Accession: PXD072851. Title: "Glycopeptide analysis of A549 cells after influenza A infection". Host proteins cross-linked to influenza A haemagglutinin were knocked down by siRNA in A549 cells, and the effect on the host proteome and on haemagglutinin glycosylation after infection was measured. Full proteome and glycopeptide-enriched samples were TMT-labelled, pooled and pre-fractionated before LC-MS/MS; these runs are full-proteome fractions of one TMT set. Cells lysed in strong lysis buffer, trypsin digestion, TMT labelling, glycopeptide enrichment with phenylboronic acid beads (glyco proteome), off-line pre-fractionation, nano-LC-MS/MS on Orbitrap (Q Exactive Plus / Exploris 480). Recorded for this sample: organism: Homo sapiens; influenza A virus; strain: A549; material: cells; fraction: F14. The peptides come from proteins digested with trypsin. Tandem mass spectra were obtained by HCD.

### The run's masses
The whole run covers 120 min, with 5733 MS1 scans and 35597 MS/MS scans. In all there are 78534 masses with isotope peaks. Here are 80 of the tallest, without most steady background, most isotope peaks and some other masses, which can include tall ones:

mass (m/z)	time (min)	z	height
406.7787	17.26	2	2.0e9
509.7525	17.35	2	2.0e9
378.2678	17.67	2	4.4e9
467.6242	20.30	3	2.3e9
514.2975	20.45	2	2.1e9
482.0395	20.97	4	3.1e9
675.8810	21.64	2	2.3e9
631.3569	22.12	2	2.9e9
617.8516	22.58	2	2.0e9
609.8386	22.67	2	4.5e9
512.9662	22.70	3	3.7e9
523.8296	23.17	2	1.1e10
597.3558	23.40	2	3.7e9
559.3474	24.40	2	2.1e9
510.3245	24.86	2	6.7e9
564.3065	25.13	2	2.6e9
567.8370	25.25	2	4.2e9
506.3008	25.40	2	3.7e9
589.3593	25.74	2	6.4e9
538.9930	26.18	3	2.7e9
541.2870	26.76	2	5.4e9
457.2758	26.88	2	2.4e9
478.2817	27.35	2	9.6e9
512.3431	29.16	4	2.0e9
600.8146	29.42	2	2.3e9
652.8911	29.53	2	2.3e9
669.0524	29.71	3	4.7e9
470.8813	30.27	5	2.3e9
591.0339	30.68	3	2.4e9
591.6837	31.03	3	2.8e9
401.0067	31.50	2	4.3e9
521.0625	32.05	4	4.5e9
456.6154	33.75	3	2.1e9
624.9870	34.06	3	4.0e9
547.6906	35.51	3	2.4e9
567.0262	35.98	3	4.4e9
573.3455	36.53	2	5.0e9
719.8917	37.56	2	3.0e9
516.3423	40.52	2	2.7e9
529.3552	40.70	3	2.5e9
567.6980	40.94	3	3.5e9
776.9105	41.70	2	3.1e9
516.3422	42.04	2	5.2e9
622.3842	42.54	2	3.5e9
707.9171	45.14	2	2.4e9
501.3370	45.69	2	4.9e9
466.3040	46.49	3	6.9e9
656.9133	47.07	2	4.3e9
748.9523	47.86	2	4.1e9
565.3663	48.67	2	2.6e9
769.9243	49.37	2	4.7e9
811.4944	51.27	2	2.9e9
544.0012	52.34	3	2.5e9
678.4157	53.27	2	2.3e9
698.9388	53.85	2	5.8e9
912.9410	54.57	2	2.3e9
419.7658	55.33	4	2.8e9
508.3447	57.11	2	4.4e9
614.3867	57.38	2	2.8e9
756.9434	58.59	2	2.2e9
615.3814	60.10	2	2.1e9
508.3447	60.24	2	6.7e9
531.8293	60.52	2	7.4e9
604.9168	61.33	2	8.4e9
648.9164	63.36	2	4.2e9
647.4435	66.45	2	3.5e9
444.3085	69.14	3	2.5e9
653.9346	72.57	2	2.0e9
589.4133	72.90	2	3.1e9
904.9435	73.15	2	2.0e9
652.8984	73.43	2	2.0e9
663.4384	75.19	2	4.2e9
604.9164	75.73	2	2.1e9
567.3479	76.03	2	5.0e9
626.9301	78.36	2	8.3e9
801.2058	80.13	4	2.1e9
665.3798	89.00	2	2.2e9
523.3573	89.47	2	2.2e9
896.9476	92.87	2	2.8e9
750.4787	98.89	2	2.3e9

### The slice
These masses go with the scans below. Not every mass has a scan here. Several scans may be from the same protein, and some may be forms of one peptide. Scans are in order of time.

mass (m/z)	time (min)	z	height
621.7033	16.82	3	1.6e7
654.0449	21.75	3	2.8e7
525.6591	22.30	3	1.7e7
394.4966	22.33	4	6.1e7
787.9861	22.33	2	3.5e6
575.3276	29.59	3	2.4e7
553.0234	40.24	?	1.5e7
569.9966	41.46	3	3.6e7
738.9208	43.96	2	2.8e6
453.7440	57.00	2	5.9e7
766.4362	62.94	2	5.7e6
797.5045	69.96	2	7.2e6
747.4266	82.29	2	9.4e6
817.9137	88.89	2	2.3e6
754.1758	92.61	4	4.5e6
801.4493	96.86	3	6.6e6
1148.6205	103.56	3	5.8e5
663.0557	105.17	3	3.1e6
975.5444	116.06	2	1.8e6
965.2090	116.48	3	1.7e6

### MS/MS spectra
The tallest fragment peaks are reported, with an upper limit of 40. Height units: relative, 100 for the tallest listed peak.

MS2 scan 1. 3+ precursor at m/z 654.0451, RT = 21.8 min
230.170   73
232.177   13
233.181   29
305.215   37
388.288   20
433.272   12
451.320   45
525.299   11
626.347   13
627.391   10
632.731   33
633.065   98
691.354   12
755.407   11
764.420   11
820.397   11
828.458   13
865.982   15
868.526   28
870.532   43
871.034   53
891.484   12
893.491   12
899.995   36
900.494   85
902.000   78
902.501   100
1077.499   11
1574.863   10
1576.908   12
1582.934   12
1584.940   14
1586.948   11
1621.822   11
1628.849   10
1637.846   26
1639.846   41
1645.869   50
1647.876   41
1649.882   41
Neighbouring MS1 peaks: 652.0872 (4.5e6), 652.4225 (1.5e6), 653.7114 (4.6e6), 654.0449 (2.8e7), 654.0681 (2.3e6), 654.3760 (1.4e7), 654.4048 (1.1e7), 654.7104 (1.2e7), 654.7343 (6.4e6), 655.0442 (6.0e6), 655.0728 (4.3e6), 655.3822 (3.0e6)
Peak labels: 451.320 y1 | 764.420 y7²⁺ | 433.272 b1 | 691.354 b3 | 820.397 b4 | 1077.499 b6 | 755.407 b7²⁺ | 305.215 whole tag
Ranked matches: {"[+304.2071]-QEEEQEK[+304.2071]K[+304.2071]": 0.90}

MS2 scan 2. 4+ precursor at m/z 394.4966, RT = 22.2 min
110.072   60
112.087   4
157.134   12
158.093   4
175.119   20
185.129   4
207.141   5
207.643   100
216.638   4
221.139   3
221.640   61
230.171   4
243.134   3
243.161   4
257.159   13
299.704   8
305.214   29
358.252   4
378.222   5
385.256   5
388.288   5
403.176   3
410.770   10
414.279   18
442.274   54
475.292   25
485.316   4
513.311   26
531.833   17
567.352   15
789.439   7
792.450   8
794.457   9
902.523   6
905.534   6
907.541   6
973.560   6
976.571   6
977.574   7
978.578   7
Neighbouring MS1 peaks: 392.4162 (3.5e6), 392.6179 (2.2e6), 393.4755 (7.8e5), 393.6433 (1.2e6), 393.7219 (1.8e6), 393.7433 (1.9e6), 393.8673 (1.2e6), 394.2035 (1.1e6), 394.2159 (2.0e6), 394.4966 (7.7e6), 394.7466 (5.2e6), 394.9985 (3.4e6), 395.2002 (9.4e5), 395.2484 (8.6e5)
Peak labels: 175.119 y1 | 410.770 y4²⁺ | 475.292 y5²⁺ | 531.833 y6²⁺ | 567.352 y7²⁺ | 442.274 b1 | 221.640 b1²⁺ | 513.311 b2 | 257.159 b2²⁺ | 378.222 b4²⁺ | 158.093 y1-NH3 | 414.279 a1 | 485.316 a2 | 157.134 int. AI-CO | 185.129 int. AI | 243.134 int. IE | 110.072 Imm-H | 112.087 Imm-R-NH3 | 305.214 whole tag
Ranked matches: {"[+304.2071]-HAIEVNK[+304.2071]R": 0.99}

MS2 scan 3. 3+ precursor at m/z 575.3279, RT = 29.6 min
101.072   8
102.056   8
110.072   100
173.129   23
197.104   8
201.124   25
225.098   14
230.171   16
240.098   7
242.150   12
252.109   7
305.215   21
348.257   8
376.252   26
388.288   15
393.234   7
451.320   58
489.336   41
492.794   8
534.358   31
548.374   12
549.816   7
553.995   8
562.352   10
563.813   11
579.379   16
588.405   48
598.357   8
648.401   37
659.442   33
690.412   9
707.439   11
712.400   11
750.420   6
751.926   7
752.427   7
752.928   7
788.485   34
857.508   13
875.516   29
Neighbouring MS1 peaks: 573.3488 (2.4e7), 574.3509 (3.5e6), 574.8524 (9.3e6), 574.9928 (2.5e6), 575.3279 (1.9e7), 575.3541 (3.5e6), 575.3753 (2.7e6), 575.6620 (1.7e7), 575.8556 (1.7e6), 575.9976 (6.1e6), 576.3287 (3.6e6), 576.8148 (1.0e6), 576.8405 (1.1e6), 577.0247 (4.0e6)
Peak labels: 451.320 y1 | 598.357 y2 | 712.400 y3 | 376.252 b1 | 489.336 b2 | 588.405 b3 | 659.442 b4 | 788.485 b5 | 875.516 b6 | 563.813 b8²⁺ | 534.358 y2-CH4SO | 648.401 y3-CH4SO | 857.508 b6-H2O | 348.257 a1 | 553.995 parent-CH4SO³⁺ | 197.104 int. SH-CO | 225.098 int. SH | 252.109 int. HN | 102.056 Imm-E | 110.072 Imm-H | 305.215 whole tag
Ranked matches: {"[+304.2071]-ALVAESHNM[+15.9949]K[+304.2071]": 0.99}

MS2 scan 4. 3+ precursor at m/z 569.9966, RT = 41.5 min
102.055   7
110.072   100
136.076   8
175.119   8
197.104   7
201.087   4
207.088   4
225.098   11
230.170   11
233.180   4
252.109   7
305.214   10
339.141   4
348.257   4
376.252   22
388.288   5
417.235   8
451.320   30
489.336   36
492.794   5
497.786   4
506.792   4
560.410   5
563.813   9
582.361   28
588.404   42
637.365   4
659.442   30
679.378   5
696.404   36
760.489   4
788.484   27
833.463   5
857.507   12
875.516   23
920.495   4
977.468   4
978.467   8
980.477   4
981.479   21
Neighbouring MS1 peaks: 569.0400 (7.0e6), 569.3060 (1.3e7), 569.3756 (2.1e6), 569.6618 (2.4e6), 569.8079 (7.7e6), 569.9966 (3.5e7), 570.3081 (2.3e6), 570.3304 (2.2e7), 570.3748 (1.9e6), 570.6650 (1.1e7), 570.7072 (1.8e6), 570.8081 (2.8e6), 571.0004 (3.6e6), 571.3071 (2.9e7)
Compared with scan 3, this peptide measures about 15.99 Da lighter. Recurring here: scan 3's b1, b2, b3, b4, b5, b6, b8²⁺ and y1. Shifted by that mass: that scan's y2 to 582.361, y3 to 696.404.
Peak labels: 451.320 y1 | 582.361 y2 | 696.404 y3 | 833.463 y4 | 417.235 y4²⁺ | 920.495 y5 | 376.252 b1 | 489.336 b2 | 588.404 b3 | 659.442 b4 | 788.484 b5 | 875.516 b6 | 506.792 b7²⁺ | 563.813 b8²⁺ | 679.378 y3-NH3 | 857.507 b6-H2O | 497.786 b7-H2O²⁺ | 348.257 a1 | 560.410 a3 | 760.489 a5 | 197.104 int. SH-CO | 201.087 int. AE | 207.088 int. SH-H2O | 225.098 int. SH | 252.109 int. HN | 339.141 int. SHN | 102.055 Imm-E | 110.072 Imm-H | 305.214 whole tag
Ranked matches: {"[+304.2071]-ALVAESHNMK[+304.2071]": 0.99}

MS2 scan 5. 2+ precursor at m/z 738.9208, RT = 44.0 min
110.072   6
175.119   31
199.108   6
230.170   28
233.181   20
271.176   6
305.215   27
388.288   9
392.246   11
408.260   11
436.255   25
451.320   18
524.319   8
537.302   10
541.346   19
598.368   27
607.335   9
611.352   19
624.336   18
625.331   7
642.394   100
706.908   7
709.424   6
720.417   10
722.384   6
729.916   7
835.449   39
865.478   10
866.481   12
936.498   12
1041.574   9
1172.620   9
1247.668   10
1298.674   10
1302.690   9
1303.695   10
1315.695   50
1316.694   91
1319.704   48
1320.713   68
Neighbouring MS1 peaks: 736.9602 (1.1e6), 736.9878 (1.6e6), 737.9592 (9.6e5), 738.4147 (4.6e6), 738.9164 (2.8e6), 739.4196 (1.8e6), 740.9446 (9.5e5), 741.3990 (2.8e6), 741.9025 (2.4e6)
Peak labels: 175.119 y1 | 541.346 y5 | 271.176 y5²⁺ | 642.394 y6 | 392.246 b1 | 607.335 b3 | 720.417 b4 | 835.449 b5 | 936.498 b6 | 524.319 y5-NH3 | 1172.620 b9-NH3 | 729.916 parent-H2O²⁺ | 305.215 whole tag
Ranked matches: {"[+304.2071]-SQSIDTPGVIR": 0.99}

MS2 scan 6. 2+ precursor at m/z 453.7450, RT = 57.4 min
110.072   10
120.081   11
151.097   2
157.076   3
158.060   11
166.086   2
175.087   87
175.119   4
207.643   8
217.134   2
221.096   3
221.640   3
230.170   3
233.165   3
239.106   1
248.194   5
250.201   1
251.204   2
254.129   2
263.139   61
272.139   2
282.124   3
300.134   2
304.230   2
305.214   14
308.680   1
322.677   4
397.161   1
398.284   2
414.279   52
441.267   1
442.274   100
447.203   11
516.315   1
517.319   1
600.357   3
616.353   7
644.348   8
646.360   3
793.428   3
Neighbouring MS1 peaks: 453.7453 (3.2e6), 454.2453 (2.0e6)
Peak labels: nothing assigned
Ranked matches: no reliable match

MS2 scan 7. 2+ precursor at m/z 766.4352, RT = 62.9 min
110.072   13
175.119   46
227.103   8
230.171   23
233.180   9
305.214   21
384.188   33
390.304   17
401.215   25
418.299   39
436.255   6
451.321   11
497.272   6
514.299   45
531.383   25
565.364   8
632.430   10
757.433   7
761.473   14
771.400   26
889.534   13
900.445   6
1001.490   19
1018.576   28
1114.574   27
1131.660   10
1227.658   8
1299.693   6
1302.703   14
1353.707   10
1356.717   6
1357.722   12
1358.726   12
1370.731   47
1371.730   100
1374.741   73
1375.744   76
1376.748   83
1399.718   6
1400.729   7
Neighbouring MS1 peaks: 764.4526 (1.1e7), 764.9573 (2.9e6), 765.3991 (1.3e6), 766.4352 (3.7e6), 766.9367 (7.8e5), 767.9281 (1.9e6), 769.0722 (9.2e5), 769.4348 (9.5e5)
Peak labels: 175.119 y1 | 401.215 y3 | 514.299 y4 | 771.400 y6 | 900.445 y7 | 1001.490 y8 | 1114.574 y9 | 418.299 b1 | 531.383 b2 | 632.430 b3 | 761.473 b4 | 889.534 b5 | 1018.576 b6 | 1131.660 b7 | 384.188 y3-NH3 | 497.272 y4-NH3 | 390.304 a1 | 757.433 parent-H2O²⁺ | 227.103 int. PE | 305.214 whole tag
Ranked matches: {"[+304.2071]-LITEQELPER": 0.99}

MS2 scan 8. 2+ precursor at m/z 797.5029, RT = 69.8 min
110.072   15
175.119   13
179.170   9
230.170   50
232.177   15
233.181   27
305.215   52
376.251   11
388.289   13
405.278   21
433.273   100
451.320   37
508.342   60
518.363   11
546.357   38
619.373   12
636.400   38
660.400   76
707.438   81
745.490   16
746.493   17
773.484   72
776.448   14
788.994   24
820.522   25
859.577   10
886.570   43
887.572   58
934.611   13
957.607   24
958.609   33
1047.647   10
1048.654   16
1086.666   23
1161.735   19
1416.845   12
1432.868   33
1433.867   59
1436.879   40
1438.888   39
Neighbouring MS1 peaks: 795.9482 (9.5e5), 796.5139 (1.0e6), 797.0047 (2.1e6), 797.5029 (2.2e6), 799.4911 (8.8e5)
Peak labels: 451.320 y1 | 508.342 y2 | 636.400 y3 | 707.438 y4 | 820.522 y5 | 1047.647 y7 | 433.273 b1 | 546.357 b2 | 660.400 b3 | 773.484 b4 | 886.570 b5 | 957.607 b6 | 619.373 y3-NH3 | 405.278 a1 | 518.363 a2 | 745.490 a4 | 305.215 whole tag | 746.493 a4+i | 887.572 b5+i | 958.609 b6+i | 1048.654 y7+i
Ranked matches: {"[+304.2071]-QLNLIAQGK[+304.2071] isolated at M+1": 0.99}

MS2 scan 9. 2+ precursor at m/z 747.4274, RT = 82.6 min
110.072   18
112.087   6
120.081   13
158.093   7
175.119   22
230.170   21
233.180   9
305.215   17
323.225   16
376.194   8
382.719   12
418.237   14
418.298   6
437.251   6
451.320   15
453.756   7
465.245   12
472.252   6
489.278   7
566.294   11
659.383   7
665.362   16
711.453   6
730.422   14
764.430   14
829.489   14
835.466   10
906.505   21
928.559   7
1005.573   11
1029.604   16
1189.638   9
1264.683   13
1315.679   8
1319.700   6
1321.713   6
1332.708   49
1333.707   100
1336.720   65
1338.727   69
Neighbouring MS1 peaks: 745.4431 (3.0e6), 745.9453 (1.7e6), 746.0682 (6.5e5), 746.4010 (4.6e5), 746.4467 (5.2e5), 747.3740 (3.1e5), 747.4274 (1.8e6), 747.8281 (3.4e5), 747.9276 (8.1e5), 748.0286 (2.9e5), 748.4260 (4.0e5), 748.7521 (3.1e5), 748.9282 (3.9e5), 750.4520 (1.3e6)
Peak labels: 175.119 y1 | 376.194 y4 | 489.278 y5 | 659.383 y7 | 730.422 y8 | 829.489 y9 | 928.559 y10 | 1029.604 y11 | 465.245 b1 | 566.294 b2 | 665.362 b3 | 764.430 b4 | 835.466 b5 | 906.505 b6 | 1005.573 b7 | 158.093 y1-NH3 | 472.252 y5-NH3 | 437.251 a1 | 112.087 Imm-R-NH3 | 305.215 whole tag
Ranked matches: {"[+304.2071]-C[+57.0215]TVVAAVLGSGR": 0.99}

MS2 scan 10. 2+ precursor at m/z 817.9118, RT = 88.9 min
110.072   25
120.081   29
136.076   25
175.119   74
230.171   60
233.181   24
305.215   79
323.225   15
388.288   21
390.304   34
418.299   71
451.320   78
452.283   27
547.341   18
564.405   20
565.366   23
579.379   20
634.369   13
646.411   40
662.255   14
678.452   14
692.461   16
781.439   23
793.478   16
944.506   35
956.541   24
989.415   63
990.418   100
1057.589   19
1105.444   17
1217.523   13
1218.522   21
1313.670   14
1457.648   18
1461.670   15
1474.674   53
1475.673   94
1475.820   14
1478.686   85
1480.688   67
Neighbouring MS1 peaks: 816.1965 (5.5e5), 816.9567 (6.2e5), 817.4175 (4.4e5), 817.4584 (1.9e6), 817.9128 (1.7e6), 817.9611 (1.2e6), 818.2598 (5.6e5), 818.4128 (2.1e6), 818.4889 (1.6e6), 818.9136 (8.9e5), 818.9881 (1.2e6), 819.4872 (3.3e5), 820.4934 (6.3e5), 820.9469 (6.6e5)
Peak labels: 175.119 y1 | 989.415 y7 | 1217.523 y9 | 418.299 b1 | 646.411 b3 | 793.478 b4 | 956.541 b5 | 662.255 y5-NH3 | 390.304 a1 | 120.081 Imm-F | 136.076 Imm-Y | 305.215 whole tag
Ranked matches: {"[+304.2071]-LLDFYNC[+57.0215]TER": 0.99}

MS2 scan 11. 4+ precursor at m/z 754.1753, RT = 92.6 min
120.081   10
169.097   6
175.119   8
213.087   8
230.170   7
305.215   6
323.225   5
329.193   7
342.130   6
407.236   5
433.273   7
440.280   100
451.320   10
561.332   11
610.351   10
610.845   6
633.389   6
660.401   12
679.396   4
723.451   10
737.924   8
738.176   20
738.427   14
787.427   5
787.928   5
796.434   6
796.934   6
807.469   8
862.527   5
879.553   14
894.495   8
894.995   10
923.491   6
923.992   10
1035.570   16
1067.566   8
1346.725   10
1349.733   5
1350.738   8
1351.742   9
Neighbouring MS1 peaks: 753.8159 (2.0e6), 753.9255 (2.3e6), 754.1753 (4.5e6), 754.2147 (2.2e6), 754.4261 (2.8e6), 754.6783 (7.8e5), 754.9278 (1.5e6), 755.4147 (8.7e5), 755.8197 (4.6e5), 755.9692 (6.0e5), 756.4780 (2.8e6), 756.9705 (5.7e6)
Peak labels: 175.119 y1 | 329.193 y3 | 879.553 y8 | 440.280 y8²⁺ | 433.273 b1 | 561.332 b2 | 660.401 b3 | 807.469 b4 | 1067.566 b16²⁺ | 862.527 y8-NH3 | 737.924 parent-CH4SO⁴⁺ | 169.097 int. PA | 213.087 int. PD | 120.081 Imm-F | 305.215 whole tag | 738.176 parent-CH4SO⁴⁺+i | 738.427 parent-CH4SO⁴⁺+2i
Ranked matches: {"[+304.2071]-QQVFIM[+15.9949]AATNRPDIIDPAILRPGR isolated at M+1": 0.90}

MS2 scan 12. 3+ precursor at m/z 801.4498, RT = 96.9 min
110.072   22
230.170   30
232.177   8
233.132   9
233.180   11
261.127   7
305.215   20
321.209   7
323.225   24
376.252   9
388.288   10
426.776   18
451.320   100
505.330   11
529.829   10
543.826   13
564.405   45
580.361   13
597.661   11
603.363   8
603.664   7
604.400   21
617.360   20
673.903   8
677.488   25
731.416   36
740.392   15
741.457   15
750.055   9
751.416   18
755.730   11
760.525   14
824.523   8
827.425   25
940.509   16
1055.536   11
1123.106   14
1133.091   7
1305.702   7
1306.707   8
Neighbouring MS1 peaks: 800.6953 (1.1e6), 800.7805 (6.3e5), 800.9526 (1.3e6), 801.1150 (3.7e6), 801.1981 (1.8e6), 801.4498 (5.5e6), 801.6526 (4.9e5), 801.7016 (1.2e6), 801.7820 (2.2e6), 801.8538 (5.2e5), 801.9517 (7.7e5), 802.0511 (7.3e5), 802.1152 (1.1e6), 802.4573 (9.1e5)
Peak labels: 451.320 y1 | 580.361 y2 | 740.392 y3 | 827.425 y4 | 940.509 y5 | 1055.536 y6 | 426.776 b2²⁺ | 543.826 b4²⁺ | 617.360 b5²⁺ | 673.903 b6²⁺ | 731.416 b7²⁺ | 305.215 whole tag
Ranked matches: {"[+304.2071]-K[+304.2071]DSFFLDLSC[+57.0215]EK[+304.2071] isolated at M+1": 0.99}

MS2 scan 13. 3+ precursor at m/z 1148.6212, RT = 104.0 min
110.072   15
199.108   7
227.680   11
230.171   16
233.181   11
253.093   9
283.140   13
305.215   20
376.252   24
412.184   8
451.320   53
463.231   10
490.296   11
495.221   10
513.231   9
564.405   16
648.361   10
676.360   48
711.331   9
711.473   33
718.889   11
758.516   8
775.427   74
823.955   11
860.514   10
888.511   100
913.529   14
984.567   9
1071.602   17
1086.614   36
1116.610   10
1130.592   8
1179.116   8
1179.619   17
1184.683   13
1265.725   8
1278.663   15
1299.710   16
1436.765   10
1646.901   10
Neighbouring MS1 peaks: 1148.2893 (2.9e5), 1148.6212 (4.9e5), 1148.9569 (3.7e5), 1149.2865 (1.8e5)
Peak labels: 451.320 y1 | 564.405 y2 | 711.473 y3 | 913.529 y5 | 984.567 y6 | 1071.602 y7 | 1184.683 y8 | 1299.710 y9 | 1436.765 y10 | 718.889 y10²⁺ | 1646.901 y12 | 823.955 y12²⁺ | 1130.592 y18²⁺ | 1179.116 y19²⁺ | 376.252 b1 | 490.296 b2 | 676.360 b4 | 775.427 b5 | 888.511 b6 | 1086.614 b8 | 648.361 a4 | 860.514 a6 | 199.108 int. PT | 253.093 int. HD | 283.140 int. PGQ | 412.184 int. PGQE | 463.231 int. PIHD | 513.231 int. PGQET | 110.072 Imm-H | 305.215 whole tag | 1179.619 y19²⁺+i
Ranked matches: {"[+304.2071]-ANGEVLPTPGQETPTPIHDLSASDFLK[+304.2071] isolated at M+1": 0.98}

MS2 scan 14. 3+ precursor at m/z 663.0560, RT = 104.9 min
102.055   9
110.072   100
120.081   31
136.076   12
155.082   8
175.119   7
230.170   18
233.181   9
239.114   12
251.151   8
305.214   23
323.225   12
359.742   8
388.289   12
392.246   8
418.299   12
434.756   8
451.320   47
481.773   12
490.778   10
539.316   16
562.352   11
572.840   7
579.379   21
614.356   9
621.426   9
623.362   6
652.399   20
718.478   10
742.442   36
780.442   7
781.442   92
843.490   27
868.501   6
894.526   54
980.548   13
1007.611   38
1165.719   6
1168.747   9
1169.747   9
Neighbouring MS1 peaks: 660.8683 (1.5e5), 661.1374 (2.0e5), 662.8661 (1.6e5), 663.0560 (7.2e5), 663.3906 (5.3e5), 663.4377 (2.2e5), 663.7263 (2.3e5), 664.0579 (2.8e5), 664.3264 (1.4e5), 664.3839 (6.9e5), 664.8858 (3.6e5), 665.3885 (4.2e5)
Peak labels: 451.320 y1 | 579.379 y2 | 742.442 y3 | 843.490 y4 | 980.548 y5 | 490.778 y5²⁺ | 392.246 b1 | 539.316 b2 | 652.399 b3 | 781.442 b4 | 894.526 b5 | 1007.611 b6 | 572.840 b7²⁺ | 623.362 b8²⁺ | 562.352 y2-NH3 | 481.773 y5-H2O²⁺ | 614.356 b8-H2O²⁺ | 239.114 int. HT | 251.151 int. LH | 102.055 Imm-E | 110.072 Imm-H | 120.081 Imm-F | 136.076 Imm-Y | 305.214 whole tag
Ranked matches: {"[+304.2071]-SFLEILHTYQK[+304.2071]": 0.99}

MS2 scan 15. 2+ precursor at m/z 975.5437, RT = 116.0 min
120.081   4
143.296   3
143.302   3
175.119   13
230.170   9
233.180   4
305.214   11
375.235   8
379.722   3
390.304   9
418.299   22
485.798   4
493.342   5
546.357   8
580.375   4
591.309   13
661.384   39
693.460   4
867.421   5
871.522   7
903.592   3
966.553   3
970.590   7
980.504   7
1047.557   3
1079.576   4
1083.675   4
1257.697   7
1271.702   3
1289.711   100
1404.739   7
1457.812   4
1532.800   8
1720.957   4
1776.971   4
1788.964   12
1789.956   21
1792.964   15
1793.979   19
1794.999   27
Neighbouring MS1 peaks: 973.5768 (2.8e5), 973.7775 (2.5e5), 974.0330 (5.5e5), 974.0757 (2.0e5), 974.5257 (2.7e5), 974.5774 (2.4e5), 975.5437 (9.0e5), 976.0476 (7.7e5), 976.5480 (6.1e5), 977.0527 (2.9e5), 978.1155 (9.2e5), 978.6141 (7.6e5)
Peak labels: 175.119 y1 | 375.235 y3 | 591.309 y5 | 867.421 y7 | 980.504 y8 | 1079.576 y9 | 1289.711 y11 | 1404.739 y12 | 1532.800 y13 | 418.299 b1 | 546.357 b2 | 661.384 b3 | 871.522 b5 | 970.590 b6 | 1083.675 b7 | 1271.702 y11-H2O | 390.304 a1 | 120.081 Imm-F | 305.214 whole tag
Ranked matches: {"[+304.2071]-LQDPLVLFESESLR": 0.90}

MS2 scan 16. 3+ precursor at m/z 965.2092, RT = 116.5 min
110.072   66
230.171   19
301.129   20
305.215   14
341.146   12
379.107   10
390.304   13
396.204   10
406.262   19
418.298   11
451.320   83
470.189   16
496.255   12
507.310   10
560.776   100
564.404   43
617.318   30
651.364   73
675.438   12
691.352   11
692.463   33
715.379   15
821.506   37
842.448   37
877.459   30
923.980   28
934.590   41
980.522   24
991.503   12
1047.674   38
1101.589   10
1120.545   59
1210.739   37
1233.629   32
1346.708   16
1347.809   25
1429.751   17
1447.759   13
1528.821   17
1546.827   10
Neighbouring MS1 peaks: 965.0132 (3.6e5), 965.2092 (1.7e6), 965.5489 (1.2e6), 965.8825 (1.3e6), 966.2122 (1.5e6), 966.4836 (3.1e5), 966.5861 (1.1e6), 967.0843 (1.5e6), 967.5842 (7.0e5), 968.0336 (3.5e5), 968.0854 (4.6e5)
Peak labels: 451.320 y1 | 564.404 y2 | 692.463 y3 | 821.506 y4 | 934.590 y5 | 1047.674 y6 | 1210.739 y7 | 1347.809 y8 | 406.262 b1 | 507.310 b2 | 651.364 b4 | 877.459 b6 | 991.503 b7 | 1120.545 b8 | 1233.629 b9 | 1346.708 b10 | 1447.759 b11 | 1546.827 b12 | 842.448 b13²⁺ | 923.980 b14²⁺ | 980.522 b15²⁺ | 1101.589 b17²⁺ | 675.438 y3-NH3 | 1429.751 b11-H2O | 1528.821 b12-H2O | 301.129 int. HY | 341.146 int. PEN | 470.189 int. PENE | 110.072 Imm-H | 305.215 whole tag
Ranked matches: {"[+304.2071]-TTGSPENEILTVHYLLEQIK[+304.2071]": 0.99}

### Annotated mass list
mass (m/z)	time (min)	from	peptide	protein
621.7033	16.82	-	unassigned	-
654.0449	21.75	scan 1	[+304.2071]-QEEEQEK[+304.2071]K[+304.2071]	RTF1
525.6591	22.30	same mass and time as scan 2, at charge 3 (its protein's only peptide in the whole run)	[+304.2071]-HAIEVNK[+304.2071]R	CDC23 (rests on one peptide)
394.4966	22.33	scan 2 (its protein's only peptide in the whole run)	[+304.2071]-HAIEVNK[+304.2071]R	CDC23 (rests on one peptide)
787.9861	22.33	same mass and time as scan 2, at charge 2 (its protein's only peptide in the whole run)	[+304.2071]-HAIEVNK[+304.2071]R	CDC23 (rests on one peptide)
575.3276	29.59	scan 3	[+304.2071]-ALVAESHNM[+15.9949]K[+304.2071]	RTF1
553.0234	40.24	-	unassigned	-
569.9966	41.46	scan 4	[+304.2071]-ALVAESHNMK[+304.2071]	RTF1
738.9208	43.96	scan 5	[+304.2071]-SQSIDTPGVIR	SIN3B
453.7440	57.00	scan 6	unassigned	-
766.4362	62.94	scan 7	[+304.2071]-LITEQELPER	DNMBP
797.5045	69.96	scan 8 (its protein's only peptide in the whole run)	[+304.2071]-QLNLIAQGK[+304.2071] isolated at M+1	TOP3B (rests on one peptide)
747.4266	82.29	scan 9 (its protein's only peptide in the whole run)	[+304.2071]-C[+57.0215]TVVAAVLGSGR	NLRX1 (rests on one peptide)
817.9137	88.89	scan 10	[+304.2071]-LLDFYNC[+57.0215]TER	DNMBP
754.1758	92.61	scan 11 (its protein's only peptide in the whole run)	[+304.2071]-QQVFIM[+15.9949]AATNRPDIIDPAILRPGR isolated at M+1	NVL (rests on one peptide)
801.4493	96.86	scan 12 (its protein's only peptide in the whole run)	[+304.2071]-K[+304.2071]DSFFLDLSC[+57.0215]EK[+304.2071] isolated at M+1	NVL (rests on one peptide)
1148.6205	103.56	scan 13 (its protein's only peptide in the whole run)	[+304.2071]-ANGEVLPTPGQETPTPIHDLSASDFLK[+304.2071] isolated at M+1	LYSMD1 (rests on one peptide)
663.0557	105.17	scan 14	[+304.2071]-SFLEILHTYQK[+304.2071]	SIN3B
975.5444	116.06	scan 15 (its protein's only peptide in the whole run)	[+304.2071]-LQDPLVLFESESLR	HPS5 (rests on one peptide)
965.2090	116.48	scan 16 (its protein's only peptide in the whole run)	[+304.2071]-TTGSPENEILTVHYLLEQIK[+304.2071]	ERMP1 (rests on one peptide)

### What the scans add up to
- Scans 1, 3 and 4: 2 peptides of RNA polymerase-associated protein RTF1 homolog (RTF1, Q92541). These scans cover residues 243-250 and 578-587 of its 710 residues.
- Scans 5 and 14: 2 peptides of Paired amphipathic helix protein Sin3b (SIN3B, O75182). These scans cover residues 74-84 and 185-195 of its 1162 residues.
- Scans 7 and 10: 2 peptides of Dynamin-binding protein (DNMBP, Q6XZF7). These scans cover residues 595-604 and 1128-1137 of its 1577 residues.
- Scans 11 and 12: 2 peptides of Nuclear valosin-containing protein-like (NVL, O15381). These scans cover residues 183-194 and 716-739 of its 856 residues.